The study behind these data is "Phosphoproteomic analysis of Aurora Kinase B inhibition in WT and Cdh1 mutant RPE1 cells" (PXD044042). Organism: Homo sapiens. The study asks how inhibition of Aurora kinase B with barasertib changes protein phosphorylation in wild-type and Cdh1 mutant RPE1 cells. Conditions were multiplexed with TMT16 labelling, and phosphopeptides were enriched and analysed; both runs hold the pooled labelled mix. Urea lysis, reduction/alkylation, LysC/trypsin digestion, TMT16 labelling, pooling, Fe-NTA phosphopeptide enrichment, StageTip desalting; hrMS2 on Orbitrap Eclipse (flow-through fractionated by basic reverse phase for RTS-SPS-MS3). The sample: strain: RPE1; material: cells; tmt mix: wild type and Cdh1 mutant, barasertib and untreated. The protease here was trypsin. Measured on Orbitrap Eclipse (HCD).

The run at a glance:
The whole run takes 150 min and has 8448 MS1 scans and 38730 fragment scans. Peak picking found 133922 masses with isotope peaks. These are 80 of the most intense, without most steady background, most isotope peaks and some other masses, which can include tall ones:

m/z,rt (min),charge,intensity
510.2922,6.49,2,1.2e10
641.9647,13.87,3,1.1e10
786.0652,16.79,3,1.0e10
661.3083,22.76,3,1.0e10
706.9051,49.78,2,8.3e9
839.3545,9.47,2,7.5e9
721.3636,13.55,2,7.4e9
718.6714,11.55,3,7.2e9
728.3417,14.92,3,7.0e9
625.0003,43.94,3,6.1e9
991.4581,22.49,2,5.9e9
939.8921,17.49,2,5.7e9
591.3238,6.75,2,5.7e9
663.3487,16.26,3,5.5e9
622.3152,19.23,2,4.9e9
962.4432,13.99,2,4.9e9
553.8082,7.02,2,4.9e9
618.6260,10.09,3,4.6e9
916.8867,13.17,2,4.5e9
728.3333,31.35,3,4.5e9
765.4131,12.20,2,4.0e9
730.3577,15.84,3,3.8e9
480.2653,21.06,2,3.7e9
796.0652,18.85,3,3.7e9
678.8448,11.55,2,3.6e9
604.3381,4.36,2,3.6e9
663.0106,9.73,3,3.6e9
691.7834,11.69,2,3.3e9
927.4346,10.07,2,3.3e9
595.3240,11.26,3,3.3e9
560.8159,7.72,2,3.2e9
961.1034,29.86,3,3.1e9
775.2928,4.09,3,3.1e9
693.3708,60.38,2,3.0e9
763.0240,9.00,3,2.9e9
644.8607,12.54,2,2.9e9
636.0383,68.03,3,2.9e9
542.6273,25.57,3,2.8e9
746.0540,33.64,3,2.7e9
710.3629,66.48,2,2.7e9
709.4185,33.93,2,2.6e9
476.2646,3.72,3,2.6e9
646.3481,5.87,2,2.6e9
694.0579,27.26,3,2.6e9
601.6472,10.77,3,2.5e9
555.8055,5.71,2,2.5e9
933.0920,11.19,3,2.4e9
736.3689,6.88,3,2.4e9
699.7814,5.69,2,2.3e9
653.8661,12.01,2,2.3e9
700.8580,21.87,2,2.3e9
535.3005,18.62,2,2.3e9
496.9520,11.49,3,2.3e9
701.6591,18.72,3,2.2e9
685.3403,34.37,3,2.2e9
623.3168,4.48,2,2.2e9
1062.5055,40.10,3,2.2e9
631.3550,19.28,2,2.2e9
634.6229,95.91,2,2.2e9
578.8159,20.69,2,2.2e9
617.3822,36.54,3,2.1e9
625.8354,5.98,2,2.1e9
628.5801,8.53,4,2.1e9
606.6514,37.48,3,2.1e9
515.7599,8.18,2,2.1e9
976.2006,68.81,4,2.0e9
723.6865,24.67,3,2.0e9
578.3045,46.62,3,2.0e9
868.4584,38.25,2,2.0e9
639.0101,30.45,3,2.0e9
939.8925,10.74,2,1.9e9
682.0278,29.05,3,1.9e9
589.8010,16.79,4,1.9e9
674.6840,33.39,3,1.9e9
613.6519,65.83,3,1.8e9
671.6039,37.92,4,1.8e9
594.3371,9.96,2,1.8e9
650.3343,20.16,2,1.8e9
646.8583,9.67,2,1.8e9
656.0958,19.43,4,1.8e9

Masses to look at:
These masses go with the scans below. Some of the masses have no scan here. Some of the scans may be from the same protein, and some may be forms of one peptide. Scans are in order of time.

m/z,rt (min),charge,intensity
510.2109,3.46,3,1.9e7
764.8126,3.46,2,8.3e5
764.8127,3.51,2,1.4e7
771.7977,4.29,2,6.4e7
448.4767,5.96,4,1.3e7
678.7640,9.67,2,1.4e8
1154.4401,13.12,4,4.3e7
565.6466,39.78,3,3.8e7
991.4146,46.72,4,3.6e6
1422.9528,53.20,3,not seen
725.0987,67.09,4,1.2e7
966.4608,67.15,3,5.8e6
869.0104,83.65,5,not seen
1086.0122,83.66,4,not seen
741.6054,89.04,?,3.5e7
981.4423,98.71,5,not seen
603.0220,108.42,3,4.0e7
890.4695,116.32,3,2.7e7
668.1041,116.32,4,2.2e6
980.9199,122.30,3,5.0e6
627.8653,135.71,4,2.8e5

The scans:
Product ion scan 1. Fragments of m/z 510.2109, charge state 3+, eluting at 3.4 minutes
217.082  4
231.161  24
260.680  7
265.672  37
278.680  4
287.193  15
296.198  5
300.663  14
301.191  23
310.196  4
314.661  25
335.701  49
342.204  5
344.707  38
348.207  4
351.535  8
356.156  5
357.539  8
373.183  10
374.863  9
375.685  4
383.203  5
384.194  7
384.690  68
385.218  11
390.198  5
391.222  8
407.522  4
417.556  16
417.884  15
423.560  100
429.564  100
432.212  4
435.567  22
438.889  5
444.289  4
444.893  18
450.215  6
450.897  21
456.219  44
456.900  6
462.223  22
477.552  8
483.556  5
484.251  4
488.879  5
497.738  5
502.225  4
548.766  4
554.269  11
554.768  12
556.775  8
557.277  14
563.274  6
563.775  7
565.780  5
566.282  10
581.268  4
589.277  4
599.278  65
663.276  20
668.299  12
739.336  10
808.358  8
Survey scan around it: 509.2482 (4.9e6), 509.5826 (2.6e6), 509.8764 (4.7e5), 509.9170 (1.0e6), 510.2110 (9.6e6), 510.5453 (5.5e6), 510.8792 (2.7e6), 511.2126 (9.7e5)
What each peak is: 663.28 = y5 | 231.16 = b1^2 | 314.66 = b2^2 | 217.08 = y2-64 | 373.18 = y3-64 | 502.23 = y4-64 | 599.28 = y5-64 | 265.67 = b2-98^2 | 301.19 = b3-98^2 | 384.69 = b4-98^2 | 497.74 = b6-98^2 | 477.55 = p-98^3 | 488.88 = p-64^3 | 383.20 = PER internal
Proposed peptide: [+304.2071]-RS[+79.9663]AS[+79.9663]PERM[+15.9949]D [99%]
Source protein: Serine/arginine-rich splicing factor 7 (SRSF7, Q16629)

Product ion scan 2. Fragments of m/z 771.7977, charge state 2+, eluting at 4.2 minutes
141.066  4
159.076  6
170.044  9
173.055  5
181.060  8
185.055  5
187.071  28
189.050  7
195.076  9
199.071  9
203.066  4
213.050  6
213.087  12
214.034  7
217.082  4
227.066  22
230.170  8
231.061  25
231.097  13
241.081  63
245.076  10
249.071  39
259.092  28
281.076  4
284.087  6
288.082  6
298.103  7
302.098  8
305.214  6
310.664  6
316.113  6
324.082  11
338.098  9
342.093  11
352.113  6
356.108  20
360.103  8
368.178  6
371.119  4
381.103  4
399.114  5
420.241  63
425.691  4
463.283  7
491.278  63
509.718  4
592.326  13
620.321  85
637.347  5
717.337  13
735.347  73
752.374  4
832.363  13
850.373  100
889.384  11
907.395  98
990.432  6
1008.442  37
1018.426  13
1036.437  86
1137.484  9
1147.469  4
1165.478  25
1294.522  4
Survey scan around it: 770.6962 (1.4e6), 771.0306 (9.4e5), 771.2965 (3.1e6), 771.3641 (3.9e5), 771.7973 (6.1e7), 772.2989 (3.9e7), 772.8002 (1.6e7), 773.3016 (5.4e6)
What each peak is: 249.07 = y2 | 420.24 = b1 | 491.28 = b2 | 620.32 = b3 | 735.35 = b4 | 850.37 = b5 | 907.40 = b6 | 1036.44 = b7 | 1165.48 = b8 | 1294.52 = b9 | 231.06 = y2-18 | 360.10 = y3-18 | 717.34 = b4-18 | 832.36 = b5-18 | 889.38 = b6-18 | 1018.43 = b7-18 | 1147.47 = b8-18 | 463.28 = a2 | 592.33 = a3 | 1008.44 = a7 | 1137.48 = a8 | 159.08 = GE-28 internal | 173.06 = DG internal | 187.07 = GE internal | 217.08 = ED-28 internal | 227.07 = ED-18 internal | 231.10 = EE-28 internal | 241.08 = EE-18 internal | 245.08 = ED internal | 259.09 = EE internal | 284.09 = DGE-18 internal | 288.08 = DDG internal | 298.10 = AED-18 internal | 302.10 = DGE internal | 316.11 = AED internal | 305.21 = tag ion
Proposed peptide: [+304.2071]-DAEDDGEEEDD [99%]
Source protein: Acidic leucine-rich nuclear phosphoprotein 32 family member E (ANP32E, Q9BTT0)

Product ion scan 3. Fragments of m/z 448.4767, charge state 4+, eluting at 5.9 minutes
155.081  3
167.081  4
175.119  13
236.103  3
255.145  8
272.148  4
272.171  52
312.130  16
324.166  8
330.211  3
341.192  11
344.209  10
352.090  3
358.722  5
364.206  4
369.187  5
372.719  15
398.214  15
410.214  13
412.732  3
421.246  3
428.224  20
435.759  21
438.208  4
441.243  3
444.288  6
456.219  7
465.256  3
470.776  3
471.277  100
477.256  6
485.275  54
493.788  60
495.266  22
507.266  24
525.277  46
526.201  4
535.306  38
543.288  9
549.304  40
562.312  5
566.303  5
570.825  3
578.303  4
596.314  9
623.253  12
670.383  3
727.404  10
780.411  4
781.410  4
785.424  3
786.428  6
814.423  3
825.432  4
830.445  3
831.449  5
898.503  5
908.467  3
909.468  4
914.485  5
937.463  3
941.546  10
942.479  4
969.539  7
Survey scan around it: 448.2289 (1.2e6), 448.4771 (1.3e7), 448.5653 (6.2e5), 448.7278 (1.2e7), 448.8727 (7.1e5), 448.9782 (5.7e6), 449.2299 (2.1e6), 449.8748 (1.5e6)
What each peak is: 175.12 = y1 | 272.17 = y2 | 526.20 = y4 | 623.25 = y5 | 312.13 = y5^2 | 344.21 = b3^2 | 372.72 = b4^2 | 421.25 = b5^2 | 898.50 = b6 | 969.54 = b7 | 485.28 = b7^2 | 549.30 = b8^2 | 255.15 = y2-17 | 341.19 = y3-98 | 428.22 = y4-98 | 525.28 = y5-98 | 596.31 = y6-98 | 670.38 = b3-17 | 727.40 = b4-17 | 364.21 = b4-17^2 | 412.73 = b5-17^2 | 441.24 = b6-17^2 | 941.55 = a7 | 155.08 = GP internal | 352.09 = PSS[+79.9663] internal
Proposed peptide: [+304.2071]-RPEGPGAQAPSS[+79.9663]PR [95%]
Source protein: Alpha-taxilin (TXLNA, P40222)

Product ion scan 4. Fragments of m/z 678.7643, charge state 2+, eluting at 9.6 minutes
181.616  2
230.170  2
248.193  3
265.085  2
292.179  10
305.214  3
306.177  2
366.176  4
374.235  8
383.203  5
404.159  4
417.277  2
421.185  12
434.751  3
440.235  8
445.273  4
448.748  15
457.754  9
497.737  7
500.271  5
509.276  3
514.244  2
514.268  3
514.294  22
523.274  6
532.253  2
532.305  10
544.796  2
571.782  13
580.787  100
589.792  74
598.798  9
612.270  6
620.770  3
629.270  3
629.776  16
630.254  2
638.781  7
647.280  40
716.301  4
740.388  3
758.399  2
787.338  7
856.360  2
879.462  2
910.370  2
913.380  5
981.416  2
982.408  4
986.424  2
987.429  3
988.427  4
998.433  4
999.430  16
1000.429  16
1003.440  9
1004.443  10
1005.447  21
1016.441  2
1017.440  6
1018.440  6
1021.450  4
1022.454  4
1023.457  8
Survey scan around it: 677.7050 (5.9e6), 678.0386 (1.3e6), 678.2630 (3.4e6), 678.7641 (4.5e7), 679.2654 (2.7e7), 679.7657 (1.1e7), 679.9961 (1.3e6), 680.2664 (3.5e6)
What each peak is: 265.09 = y2 | 421.19 = y3 | 647.28 = y5 | 404.16 = y3-17 | 629.27 = y5-18 | 630.25 = y5-17 | 716.30 = y6-98 | 787.34 = y7-98 | 445.27 = b2-98 | 612.27 = b3-98 | 497.74 = b6-98^2 | 629.78 = p-98^2 | 305.21 = tag ion
Proposed peptide: [+304.2071]-S[+79.9663]AS[+79.9663]PERMD [99%]
Source protein: Serine/arginine-rich splicing factor 7 (SRSF7, Q16629)

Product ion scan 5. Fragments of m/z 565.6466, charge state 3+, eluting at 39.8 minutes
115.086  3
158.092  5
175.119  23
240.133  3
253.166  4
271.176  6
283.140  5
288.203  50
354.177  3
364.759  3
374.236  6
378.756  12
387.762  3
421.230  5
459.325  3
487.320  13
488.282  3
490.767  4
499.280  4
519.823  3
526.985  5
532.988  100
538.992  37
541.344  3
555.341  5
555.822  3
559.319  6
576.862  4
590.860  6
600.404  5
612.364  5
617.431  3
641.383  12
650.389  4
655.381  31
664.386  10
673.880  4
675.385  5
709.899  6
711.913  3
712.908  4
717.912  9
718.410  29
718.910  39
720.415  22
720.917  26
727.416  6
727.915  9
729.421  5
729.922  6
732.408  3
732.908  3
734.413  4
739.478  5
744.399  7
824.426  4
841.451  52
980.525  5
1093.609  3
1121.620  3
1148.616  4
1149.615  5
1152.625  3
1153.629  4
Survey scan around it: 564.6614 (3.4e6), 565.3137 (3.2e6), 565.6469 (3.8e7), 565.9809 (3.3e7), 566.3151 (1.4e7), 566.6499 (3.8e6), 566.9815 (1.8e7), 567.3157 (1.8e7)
What each peak is: 175.12 = y1 | 288.20 = y2 | 488.28 = y4 | 559.32 = y5 | 744.40 = y7 | 841.45 = y8 | 421.23 = y8^2 | 499.28 = y9^2 | 555.82 = y10^2 | 612.36 = y11^2 | 158.09 = y1-17 | 271.18 = y2-17 | 824.43 = y8-17 | 980.53 = y9-17 | 490.77 = y9-17^2 | 1093.61 = y10-17 | 487.32 = b2-98 | 600.40 = b3-98 | 378.76 = b4-98^2 | 519.82 = b7-98^2 | 555.34 = b8-98^2 | 590.86 = b9-98^2 | 655.38 = b10-98^2 | 532.99 = p-98^3 | 283.14 = PGQ internal | 354.18 = PGQA internal
Proposed peptide: [+304.2071]-S[+79.9663]LLRPGQAAELR [99%]
Source protein: Dedicator of cytokinesis protein 10 (DOCK10, Q96BY6)

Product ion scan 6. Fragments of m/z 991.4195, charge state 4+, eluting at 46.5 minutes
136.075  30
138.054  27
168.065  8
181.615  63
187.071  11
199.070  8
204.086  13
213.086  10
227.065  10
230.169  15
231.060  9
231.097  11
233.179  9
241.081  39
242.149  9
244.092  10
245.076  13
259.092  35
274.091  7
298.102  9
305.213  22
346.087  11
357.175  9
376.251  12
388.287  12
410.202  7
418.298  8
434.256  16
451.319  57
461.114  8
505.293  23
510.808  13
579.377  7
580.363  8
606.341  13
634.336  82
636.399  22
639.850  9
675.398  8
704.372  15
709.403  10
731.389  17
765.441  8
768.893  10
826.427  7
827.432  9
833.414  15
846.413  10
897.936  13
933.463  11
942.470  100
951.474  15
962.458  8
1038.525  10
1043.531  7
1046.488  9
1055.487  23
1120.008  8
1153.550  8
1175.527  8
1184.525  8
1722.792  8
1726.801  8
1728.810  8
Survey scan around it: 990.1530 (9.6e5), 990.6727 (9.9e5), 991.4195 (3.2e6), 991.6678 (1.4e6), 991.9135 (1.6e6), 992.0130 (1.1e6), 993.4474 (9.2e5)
What each peak is: 451.32 = y1 | 580.36 = y2 | 510.81 = y7^2 | 639.85 = y9^2 | 704.37 = y10^2 | 768.89 = y11^2 | 833.41 = y12^2 | 897.94 = y13^2 | 962.46 = y14^2 | 1055.49 = y16^2 | 1120.01 = y17^2 | 1184.53 = y18^2 | 259.09 = b2 | 1046.49 = y16-18^2 | 1175.53 = y18-18^2 | 241.08 = b2-18 | 231.10 = a2 | 244.09 = EGG internal | 346.09 = DDD internal | 357.18 = IQD internal | 461.11 = DDDD internal | 136.08 = imm(Y) | 305.21 = tag ion
Proposed peptide: EEIQDEEDDDDYVEEGEEEEEEEEGGLRGEK[+304.2071] [90%]
Source protein: Acidic leucine-rich nuclear phosphoprotein 32 family member E (ANP32E, Q9BTT0)

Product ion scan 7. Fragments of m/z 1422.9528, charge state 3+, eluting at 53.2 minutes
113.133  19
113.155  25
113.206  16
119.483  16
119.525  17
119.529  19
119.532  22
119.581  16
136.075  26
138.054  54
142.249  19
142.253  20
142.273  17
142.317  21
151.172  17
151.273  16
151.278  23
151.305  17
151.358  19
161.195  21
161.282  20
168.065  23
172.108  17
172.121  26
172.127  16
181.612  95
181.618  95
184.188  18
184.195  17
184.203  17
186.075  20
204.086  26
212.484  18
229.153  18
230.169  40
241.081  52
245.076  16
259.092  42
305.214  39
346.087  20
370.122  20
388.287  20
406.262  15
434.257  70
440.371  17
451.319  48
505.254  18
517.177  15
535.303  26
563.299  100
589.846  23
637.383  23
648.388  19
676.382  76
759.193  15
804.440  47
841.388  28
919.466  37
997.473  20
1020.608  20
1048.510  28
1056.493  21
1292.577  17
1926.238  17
What each peak is: 451.32 = y1 | 637.38 = y3 | 1020.61 = y7 | 434.26 = b1 | 563.30 = b2 | 676.38 = b3 | 804.44 = b4 | 919.47 = b5 | 1048.51 = b6 | 1292.58 = b8 | 406.26 = a1 | 535.30 = a2 | 648.39 = a3 | 346.09 = DDD internal | 517.18 = EEEE internal | 136.08 = imm(Y) | 305.21 = tag ion
Proposed peptide: [+304.2071]-EEIQDEEDDDDYVEEGEEEEEEEEGGLRGEK[+304.2071] [90%]
Source protein: Acidic leucine-rich nuclear phosphoprotein 32 family member E (ANP32E, Q9BTT0)

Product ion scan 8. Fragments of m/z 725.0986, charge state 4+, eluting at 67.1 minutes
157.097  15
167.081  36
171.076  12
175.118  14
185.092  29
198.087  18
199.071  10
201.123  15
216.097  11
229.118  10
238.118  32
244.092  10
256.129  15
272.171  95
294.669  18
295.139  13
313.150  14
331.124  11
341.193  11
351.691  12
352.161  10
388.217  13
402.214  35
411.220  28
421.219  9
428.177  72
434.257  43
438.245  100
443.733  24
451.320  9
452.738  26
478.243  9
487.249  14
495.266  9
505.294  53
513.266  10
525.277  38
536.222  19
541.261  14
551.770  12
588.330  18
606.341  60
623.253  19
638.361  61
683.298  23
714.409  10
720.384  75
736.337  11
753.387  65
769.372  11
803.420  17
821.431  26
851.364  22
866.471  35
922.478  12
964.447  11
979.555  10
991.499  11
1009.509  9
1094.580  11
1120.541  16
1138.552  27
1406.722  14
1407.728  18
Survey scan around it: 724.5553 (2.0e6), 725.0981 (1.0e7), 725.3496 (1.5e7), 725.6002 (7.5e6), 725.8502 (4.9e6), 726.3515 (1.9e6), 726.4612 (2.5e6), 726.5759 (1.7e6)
What each peak is: 175.12 = y1 | 272.17 = y2 | 536.22 = y4 | 623.25 = y5 | 736.34 = y6 | 851.36 = y7 | 964.45 = y8 | 434.26 = b1 | 505.29 = b2 | 606.34 = b3 | 720.38 = b4 | 821.43 = b5 | 922.48 = b6 | 1009.51 = b7 | 1138.55 = b8 | 341.19 = y3-98 | 438.25 = y4-98 | 525.28 = y5-98 | 638.36 = y6-98 | 753.39 = y7-98 | 866.47 = y8-98 | 979.56 = y9-98 | 1094.58 = y10-98 | 1406.72 = y13-98 | 588.33 = b3-18 | 803.42 = b5-18 | 991.50 = b7-18 | 1120.54 = b8-18 | 157.10 = PS-28 internal | 167.08 = PS-18 internal | 185.09 = PS internal | 198.09 = TN-18 internal | 201.12 = LS internal | 216.10 = TN internal | 229.12 = DL internal | 238.12 = PSA-18 internal | 244.09 = QD internal | 256.13 = PSA internal | 295.14 = PSQ-18 internal | 313.15 = PSQ internal | 331.12 = SQD internal | 428.18 = PSQD internal | 541.26 = PSQDL internal | 1407.73 = y13-98 13C
Proposed peptide: [+304.2071]-EATNTTSEPSAPSQDLLDLSPS[+79.9663]PR [99%]
Source protein: TOM1-like protein 1 (TOM1L1, O75674)

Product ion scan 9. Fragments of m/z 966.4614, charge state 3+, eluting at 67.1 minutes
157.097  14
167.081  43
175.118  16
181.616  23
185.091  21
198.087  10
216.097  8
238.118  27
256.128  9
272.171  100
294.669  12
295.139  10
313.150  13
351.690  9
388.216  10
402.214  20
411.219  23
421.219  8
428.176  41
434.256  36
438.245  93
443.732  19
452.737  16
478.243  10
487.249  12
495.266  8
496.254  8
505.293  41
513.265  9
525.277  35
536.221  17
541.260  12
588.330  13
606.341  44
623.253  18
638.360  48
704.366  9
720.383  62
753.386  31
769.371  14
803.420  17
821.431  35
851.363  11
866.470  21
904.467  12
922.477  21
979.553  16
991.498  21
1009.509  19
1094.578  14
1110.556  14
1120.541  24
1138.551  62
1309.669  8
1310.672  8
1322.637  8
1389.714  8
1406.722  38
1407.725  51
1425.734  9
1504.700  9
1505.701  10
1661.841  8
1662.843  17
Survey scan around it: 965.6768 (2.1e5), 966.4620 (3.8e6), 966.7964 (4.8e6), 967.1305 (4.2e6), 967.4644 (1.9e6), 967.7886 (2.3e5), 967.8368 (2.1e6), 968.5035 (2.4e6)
The same neutral mass as scan 8, in a different charge state and at about the same time. Shared peaks include that scan's b6, b7, b8, y1, y2, y4, y5 and y7.
What each peak is: 175.12 = y1 | 272.17 = y2 | 536.22 = y4 | 623.25 = y5 | 851.36 = y7 | 1504.70 = y13 | 434.26 = b1 | 505.29 = b2 | 606.34 = b3 | 720.38 = b4 | 821.43 = b5 | 922.48 = b6 | 1009.51 = b7 | 1138.55 = b8 | 1322.64 = b10 | 438.25 = y4-98 | 525.28 = y5-98 | 638.36 = y6-98 | 753.39 = y7-98 | 866.47 = y8-98 | 979.55 = y9-98 | 1094.58 = y10-98 | 1309.67 = y12-98 | 1406.72 = y13-98 | 1661.84 = y16-98 | 588.33 = b3-18 | 803.42 = b5-18 | 904.47 = b6-18 | 991.50 = b7-18 | 1120.54 = b8-18 | 1110.56 = a8 | 157.10 = PS-28 internal | 167.08 = PS-18 internal | 185.09 = PS internal | 198.09 = TN-18 internal | 216.10 = TN internal | 238.12 = PSA-18 internal | 256.13 = PSA internal | 295.14 = PSQ-18 internal | 313.15 = PSQ internal | 428.18 = PSQD internal | 541.26 = PSQDL internal | 1310.67 = y12-98 13C | 1407.73 = y13-98 13C | 1505.70 = y13 13C
Proposed peptide: [+304.2071]-EATNTTSEPSAPSQDLLDLSPS[+79.9663]PR [99%]
Source protein: TOM1-like protein 1 (TOM1L1, O75674)

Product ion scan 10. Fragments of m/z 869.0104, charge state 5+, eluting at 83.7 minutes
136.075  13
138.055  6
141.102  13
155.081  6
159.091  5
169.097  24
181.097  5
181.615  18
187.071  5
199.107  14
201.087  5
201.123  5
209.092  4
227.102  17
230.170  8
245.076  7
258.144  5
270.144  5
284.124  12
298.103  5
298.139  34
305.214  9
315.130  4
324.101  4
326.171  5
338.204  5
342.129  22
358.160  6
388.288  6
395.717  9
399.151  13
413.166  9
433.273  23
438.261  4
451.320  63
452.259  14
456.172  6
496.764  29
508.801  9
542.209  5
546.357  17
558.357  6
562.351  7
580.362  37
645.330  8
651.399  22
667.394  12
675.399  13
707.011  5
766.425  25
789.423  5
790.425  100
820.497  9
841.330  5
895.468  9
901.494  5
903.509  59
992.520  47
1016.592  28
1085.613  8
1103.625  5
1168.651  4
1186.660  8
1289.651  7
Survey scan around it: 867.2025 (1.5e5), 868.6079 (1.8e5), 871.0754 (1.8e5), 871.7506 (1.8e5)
What each peak is: 451.32 = y1 | 580.36 = y2 | 651.40 = y3 | 766.43 = y4 | 895.47 = y5 | 992.52 = y6 | 496.76 = y6^2 | 1289.65 = y9 | 645.33 = y9^2 | 433.27 = b1 | 546.36 = b2 | 675.40 = b3 | 790.43 = b4 | 903.51 = b5 | 1016.59 = b6 | 1103.63 = b7 | 562.35 = y2-18 | 1085.61 = b7-18 | 1186.66 = b8-18 | 141.10 = PA-28 internal | 155.08 = GP internal | 169.10 = PA internal | 187.07 = GE internal | 199.11 = EP-28 internal | 201.09 = AE internal | 201.12 = LS internal | 209.09 = EP-18 internal | 227.10 = EP internal | 245.08 = ED internal | 284.12 = PGE internal | 298.14 = EPA internal | 315.13 = QGE internal | 324.10 = YC[+57.0215] internal | 342.13 = PED internal | 358.16 = LED internal | 399.15 = PGED internal | 413.17 = PEDA internal | 456.17 = PGEDG internal | 542.21 = PEDAE internal | 136.08 = imm(Y) | 305.21 = tag ion
Proposed peptide: [+304.2071]-QLEDILSTYC[+57.0215]VDNNQGGPGEDGAQGEPAEPEDAEK[+304.2071] [90%]
Source protein: Alpha-taxilin (TXLNA, P40222)

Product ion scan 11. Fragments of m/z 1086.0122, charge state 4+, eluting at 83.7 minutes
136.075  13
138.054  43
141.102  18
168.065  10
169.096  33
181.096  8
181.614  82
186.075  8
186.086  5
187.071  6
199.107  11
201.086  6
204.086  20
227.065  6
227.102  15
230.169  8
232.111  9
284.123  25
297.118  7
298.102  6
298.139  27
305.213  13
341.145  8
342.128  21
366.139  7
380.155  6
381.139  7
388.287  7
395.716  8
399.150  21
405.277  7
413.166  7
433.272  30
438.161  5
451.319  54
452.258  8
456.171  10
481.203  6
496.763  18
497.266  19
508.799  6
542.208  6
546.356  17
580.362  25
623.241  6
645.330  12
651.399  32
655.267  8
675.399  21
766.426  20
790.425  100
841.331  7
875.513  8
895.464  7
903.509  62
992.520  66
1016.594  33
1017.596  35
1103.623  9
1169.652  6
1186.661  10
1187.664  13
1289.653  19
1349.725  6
The same neutral mass as scan 10, in a different charge state and at about the same time. The peaks in common include scan 10's y2, y3, y4, y5, y6, y6^2, y9 and y9^2.
What each peak is: 451.32 = y1 | 580.36 = y2 | 651.40 = y3 | 766.43 = y4 | 895.46 = y5 | 992.52 = y6 | 496.76 = y6^2 | 1289.65 = y9 | 645.33 = y9^2 | 433.27 = b1 | 546.36 = b2 | 675.40 = b3 | 790.43 = b4 | 903.51 = b5 | 1016.59 = b6 | 1103.62 = b7 | 1186.66 = b8-18 | 1349.73 = b9-18 | 405.28 = a1 | 875.51 = a5 | 141.10 = PA-28 internal | 169.10 = PA internal | 186.09 = QG internal | 187.07 = GE internal | 199.11 = EP-28 internal | 201.09 = AE internal | 227.10 = EP internal | 284.12 = PGE internal | 298.14 = EPA internal | 341.15 = GPGE internal | 342.13 = PED internal | 399.15 = PGED internal | 413.17 = PEDA internal | 456.17 = PGEDG internal | 542.21 = PEDAE internal | 136.08 = imm(Y) | 305.21 = tag ion | 497.27 = y6^2 13C | 1017.60 = b6 13C | 1187.66 = b8-18 13C
Proposed peptide: [+304.2071]-QLEDILSTYC[+57.0215]VDNNQGGPGEDGAQGEPAEPEDAEK[+304.2071] [90%]
Source protein: Alpha-taxilin (TXLNA, P40222)

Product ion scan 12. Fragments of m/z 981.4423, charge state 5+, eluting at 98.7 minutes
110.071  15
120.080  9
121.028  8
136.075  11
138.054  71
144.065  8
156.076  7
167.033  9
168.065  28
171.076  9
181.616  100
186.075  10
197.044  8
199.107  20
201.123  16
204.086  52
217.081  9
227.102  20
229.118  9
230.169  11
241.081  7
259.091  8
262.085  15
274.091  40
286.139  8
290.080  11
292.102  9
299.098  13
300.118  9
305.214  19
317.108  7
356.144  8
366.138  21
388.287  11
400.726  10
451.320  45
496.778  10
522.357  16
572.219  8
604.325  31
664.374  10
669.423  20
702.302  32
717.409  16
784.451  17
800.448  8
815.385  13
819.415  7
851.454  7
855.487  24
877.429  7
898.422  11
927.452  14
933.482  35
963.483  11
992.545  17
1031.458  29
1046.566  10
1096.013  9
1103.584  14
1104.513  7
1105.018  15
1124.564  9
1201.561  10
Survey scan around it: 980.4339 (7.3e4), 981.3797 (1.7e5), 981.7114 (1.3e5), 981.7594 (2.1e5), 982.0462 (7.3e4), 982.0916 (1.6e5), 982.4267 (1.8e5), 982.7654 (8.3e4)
What each peak is: 451.32 = y1 | 522.36 = y2 | 669.42 = y3 | 784.45 = y4 | 855.49 = y5 | 992.55 = y6 | 496.78 = y6^2 | 1104.51 = y17^2 | 702.30 = b3 | 815.39 = b4 | 1031.46 = b6 | 1201.56 = b8 | 1096.01 = y17-17^2 | 604.33 = b3-98 | 717.41 = b4-98 | 898.42 = b5-18 | 933.48 = b6-98 | 1046.57 = b7-98 | 1103.58 = b8-98 | 286.14 = DLG internal | 299.10 = DNS-18 internal | 317.11 = DNS internal | 356.14 = PEE internal | 572.22 = PEETD internal | 110.07 = imm(H) | 120.08 = imm(F) | 305.21 = tag ion | 1105.02 = y17^2 13C
Proposed peptide: [+304.2071]-ST[+79.9663]ELTDLGLDSLDNSVTC[+57.0215]EC[+57.0215]TPEETDSSENNLHADFAK[+304.2071] [55%]; or [+304.2071]-S[+79.9663]TELTDLGLDSLDNSVTC[+57.0215]EC[+57.0215]TPEETDSSENNLHADFAK[+304.2071] [30%]
The peaks do not settle the modification site.
Source protein: Dedicator of cytokinesis protein 10 (DOCK10, Q96BY6)

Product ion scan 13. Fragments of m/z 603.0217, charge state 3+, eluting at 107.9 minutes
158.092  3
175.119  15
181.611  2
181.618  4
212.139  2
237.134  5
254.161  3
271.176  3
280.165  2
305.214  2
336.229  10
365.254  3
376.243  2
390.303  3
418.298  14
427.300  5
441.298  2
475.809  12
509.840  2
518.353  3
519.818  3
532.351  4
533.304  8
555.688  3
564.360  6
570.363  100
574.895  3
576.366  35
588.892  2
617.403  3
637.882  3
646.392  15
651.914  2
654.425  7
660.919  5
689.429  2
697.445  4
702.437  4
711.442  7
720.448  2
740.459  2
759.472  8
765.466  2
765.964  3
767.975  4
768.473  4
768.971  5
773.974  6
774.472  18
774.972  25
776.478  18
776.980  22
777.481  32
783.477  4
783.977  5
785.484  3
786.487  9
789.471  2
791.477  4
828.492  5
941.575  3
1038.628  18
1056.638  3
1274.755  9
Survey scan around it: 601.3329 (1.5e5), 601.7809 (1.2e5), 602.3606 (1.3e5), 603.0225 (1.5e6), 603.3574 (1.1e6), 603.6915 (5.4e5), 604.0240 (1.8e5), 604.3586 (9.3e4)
What each peak is: 175.12 = y1 | 533.30 = y5 | 646.39 = y6 | 759.47 = y7 | 418.30 = b1 | 336.23 = b3^2 | 441.30 = b5^2 | 1274.76 = b8 | 637.88 = b8^2 | 158.09 = y1-17 | 271.18 = y2-17 | 828.49 = y8-98 | 941.58 = y9-98 | 1038.63 = y10-98 | 519.82 = y10-98^2 | 654.43 = b3-17 | 376.24 = b4-17^2 | 475.81 = b6-98^2 | 532.35 = b7-98^2 | 588.89 = b8-98^2 | 617.40 = b9-98^2 | 660.92 = b10-98^2 | 711.44 = b11-98^2 | 390.30 = a1 | 570.36 = p-98^3 | 254.16 = PR internal | 305.21 = tag ion
Proposed peptide: [+304.2071]-IPRPLS[+79.9663]LIGSTLR [99%]
Source protein: Dedicator of cytokinesis protein 10 (DOCK10, Q96BY6)

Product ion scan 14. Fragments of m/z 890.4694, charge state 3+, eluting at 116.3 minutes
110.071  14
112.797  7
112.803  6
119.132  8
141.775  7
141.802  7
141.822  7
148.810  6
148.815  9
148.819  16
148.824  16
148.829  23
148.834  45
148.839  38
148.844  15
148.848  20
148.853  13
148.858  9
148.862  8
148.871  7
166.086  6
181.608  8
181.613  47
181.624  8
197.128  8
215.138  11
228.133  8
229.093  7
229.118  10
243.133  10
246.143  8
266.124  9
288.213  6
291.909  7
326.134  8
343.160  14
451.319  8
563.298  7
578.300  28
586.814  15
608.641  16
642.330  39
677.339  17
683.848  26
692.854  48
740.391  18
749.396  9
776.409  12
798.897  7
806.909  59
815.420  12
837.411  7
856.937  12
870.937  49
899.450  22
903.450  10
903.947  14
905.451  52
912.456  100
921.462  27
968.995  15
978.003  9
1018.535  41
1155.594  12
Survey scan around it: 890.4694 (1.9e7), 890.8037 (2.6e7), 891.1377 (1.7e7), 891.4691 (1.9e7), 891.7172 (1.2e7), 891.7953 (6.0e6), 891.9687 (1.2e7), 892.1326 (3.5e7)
What each peak is: 246.14 = y2 | 563.30 = b2 | 677.34 = b3 | 776.41 = b4 | 905.45 = b5 | 1018.54 = b6 | 1155.59 = b7 | 578.30 = b7^2 | 642.33 = b8^2 | 692.85 = b9^2 | 749.40 = b10^2 | 806.91 = b11^2 | 870.94 = b12^2 | 921.46 = b13^2 | 978.00 = b14^2 | 228.13 = y2-18 | 229.12 = y2-17 | 343.16 = y3-17 | 683.85 = b9-18^2 | 740.39 = b10-18^2 | 912.46 = b13-18^2 | 969.00 = b14-18^2 | 197.13 = TL-18 internal | 215.14 = TL internal | 229.09 = NN internal | 243.13 = EI internal | 266.12 = HQ internal | 110.07 = imm(H)
Proposed peptide: [+304.2071]-EENVEIHQTLDQTLLELNNL [99%]
Source protein: Isoform 2 of Tropomyosin beta chain (TPM2, P07951-2) (or a close relative)

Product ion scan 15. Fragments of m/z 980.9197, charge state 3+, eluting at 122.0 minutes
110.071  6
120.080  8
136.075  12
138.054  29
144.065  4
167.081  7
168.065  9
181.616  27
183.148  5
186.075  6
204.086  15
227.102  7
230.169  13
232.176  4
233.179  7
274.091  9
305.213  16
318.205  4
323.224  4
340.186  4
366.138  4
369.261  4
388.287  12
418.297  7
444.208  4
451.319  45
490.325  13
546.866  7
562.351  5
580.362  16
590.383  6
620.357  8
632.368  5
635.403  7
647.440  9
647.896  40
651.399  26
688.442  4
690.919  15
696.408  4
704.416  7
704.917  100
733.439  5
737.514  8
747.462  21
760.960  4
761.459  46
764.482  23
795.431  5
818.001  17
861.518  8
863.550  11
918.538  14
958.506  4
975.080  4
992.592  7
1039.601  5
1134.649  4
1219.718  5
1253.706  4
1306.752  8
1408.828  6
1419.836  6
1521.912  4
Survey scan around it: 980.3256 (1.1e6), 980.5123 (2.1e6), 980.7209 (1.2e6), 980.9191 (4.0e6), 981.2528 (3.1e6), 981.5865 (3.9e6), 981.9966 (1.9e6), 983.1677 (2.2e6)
What each peak is: 451.32 = y1 | 580.36 = y2 | 651.40 = y3 | 764.48 = y4 | 863.55 = y5 | 992.59 = y6 | 1219.72 = y9 | 1306.75 = y10 | 1419.84 = y11 | 737.51 = b1 | 369.26 = b1^2 | 490.33 = b3^2 | 546.87 = b4^2 | 590.38 = b5^2 | 647.90 = b6^2 | 1408.83 = b7 | 704.92 = b7^2 | 1521.91 = b8 | 761.46 = b8^2 | 818.00 = b9^2 | 861.52 = b10^2 | 918.54 = b12^2 | 975.08 = b13^2 | 1039.60 = b14^2 | 562.35 = y2-18 | 747.46 = y4-17 | 696.41 = b7-17^2 | 305.21 = tag ion
Proposed peptide: [+304.2071]-K[+304.2071]LELSDNIISGGLEVLAEK[+304.2071] [99%]
Source protein: Acidic leucine-rich nuclear phosphoprotein 32 family member E (ANP32E, Q9BTT0)

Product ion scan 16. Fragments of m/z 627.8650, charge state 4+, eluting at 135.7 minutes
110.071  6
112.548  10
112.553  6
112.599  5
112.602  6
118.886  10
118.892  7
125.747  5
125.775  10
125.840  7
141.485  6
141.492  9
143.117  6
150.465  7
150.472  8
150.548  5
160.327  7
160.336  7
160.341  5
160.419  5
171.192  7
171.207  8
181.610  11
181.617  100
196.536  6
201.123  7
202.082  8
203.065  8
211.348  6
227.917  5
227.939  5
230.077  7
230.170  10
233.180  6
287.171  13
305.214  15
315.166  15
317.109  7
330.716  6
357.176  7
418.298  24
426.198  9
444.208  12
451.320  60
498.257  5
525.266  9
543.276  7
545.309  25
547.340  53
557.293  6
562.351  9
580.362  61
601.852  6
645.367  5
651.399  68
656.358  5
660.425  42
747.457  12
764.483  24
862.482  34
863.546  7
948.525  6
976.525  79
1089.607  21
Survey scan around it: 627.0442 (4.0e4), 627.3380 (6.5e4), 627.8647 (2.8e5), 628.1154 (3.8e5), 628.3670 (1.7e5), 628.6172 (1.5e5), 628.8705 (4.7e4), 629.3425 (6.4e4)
Against scan 15, this peptide measures about 432.31 Da lighter. Recurring here: that scan's y1, y2, y3, y4 and y5. Moved by the same mass: scan 15's b7 to 976.53 (b6 here), b8 to 1089.61 (b7 here).
What each peak is: 451.32 = y1 | 580.36 = y2 | 651.40 = y3 | 764.48 = y4 | 863.55 = y5 | 418.30 = b1 | 547.34 = b2 | 660.43 = b3 | 747.46 = b4 | 862.48 = b5 | 976.53 = b6 | 1089.61 = b7 | 562.35 = y2-18 | 601.85 = y9-17^2 | 645.37 = y10-17^2 | 948.53 = a6 | 201.12 = LS internal | 202.08 = SGG internal | 203.07 = SD internal | 230.08 = DN internal | 315.17 = ISGG internal | 317.11 = SDN internal | 357.18 = GGLE internal | 305.21 = tag ion
Proposed peptide: [+304.2071]-LELSDNIISGGLEVLAEK[+304.2071] [99%]
Source protein: Acidic leucine-rich nuclear phosphoprotein 32 family member E (ANP32E, Q9BTT0)

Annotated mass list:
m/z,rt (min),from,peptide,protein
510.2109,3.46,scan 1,[+304.2071]-RS[+79.9663]AS[+79.9663]PERM[+15.9949]D,SRSF7
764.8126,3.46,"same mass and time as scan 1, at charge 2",[+304.2071]-RS[+79.9663]AS[+79.9663]PERM[+15.9949]D,SRSF7
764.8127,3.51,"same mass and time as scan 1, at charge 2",[+304.2071]-RS[+79.9663]AS[+79.9663]PERM[+15.9949]D,SRSF7
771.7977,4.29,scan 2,[+304.2071]-DAEDDGEEEDD,ANP32E
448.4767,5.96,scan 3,[+304.2071]-RPEGPGAQAPSS[+79.9663]PR,TXLNA
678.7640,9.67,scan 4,[+304.2071]-S[+79.9663]AS[+79.9663]PERMD,SRSF7
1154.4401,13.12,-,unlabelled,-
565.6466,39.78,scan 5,[+304.2071]-S[+79.9663]LLRPGQAAELR,DOCK10
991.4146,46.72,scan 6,EEIQDEEDDDDYVEEGEEEEEEEEGGLRGEK[+304.2071],ANP32E
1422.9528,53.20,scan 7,[+304.2071]-EEIQDEEDDDDYVEEGEEEEEEEEGGLRGEK[+304.2071],ANP32E
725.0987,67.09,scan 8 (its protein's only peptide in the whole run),[+304.2071]-EATNTTSEPSAPSQDLLDLSPS[+79.9663]PR,TOM1L1 (rests on one peptide)
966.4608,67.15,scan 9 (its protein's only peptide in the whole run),[+304.2071]-EATNTTSEPSAPSQDLLDLSPS[+79.9663]PR,TOM1L1 (rests on one peptide)
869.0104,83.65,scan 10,[+304.2071]-QLEDILSTYC[+57.0215]VDNNQGGPGEDGAQGEPAEPEDAEK[+304.2071],TXLNA
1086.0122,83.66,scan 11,[+304.2071]-QLEDILSTYC[+57.0215]VDNNQGGPGEDGAQGEPAEPEDAEK[+304.2071],TXLNA
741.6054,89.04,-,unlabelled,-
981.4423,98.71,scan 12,[+304.2071]-ST[+79.9663]ELTDLGLDSLDNSVTC[+57.0215]EC[+57.0215]TPEETDSSENNLHADFAK[+304.2071] (site uncertain),DOCK10
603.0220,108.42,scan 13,[+304.2071]-IPRPLS[+79.9663]LIGSTLR,DOCK10
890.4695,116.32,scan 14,[+304.2071]-EENVEIHQTLDQTLLELNNL,TPM2 (or a close relative)
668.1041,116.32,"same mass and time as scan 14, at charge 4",[+304.2071]-EENVEIHQTLDQTLLELNNL,TPM2 (or a close relative)
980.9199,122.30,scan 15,[+304.2071]-K[+304.2071]LELSDNIISGGLEVLAEK[+304.2071],ANP32E
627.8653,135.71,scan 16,[+304.2071]-LELSDNIISGGLEVLAEK[+304.2071],ANP32E

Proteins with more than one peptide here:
- Scans 1 and 4: 2 peptides of Serine/arginine-rich splicing factor 7 (SRSF7, Q16629). These scans cover residues 230-238 of its 238 residues.
- Scans 2, 6, 7, 15 and 16: 4 peptides of Acidic leucine-rich nuclear phosphoprotein 32 family member E (ANP32E, Q9BTT0). These scans cover residues 68-86, 224-254 and 258-268 of its 268 residues.
- Scans 3, 10 and 11: 2 peptides of Alpha-taxilin (TXLNA, P40222). These scans cover residues 78-112 and 504-517 of its 546 residues.
- Scans 5, 12 and 13: 3 peptides of Dedicator of cytokinesis protein 10 (DOCK10, Q96BY6). These scans cover residues 12-23, 302-339 and 1313-1325 of its 2186 residues.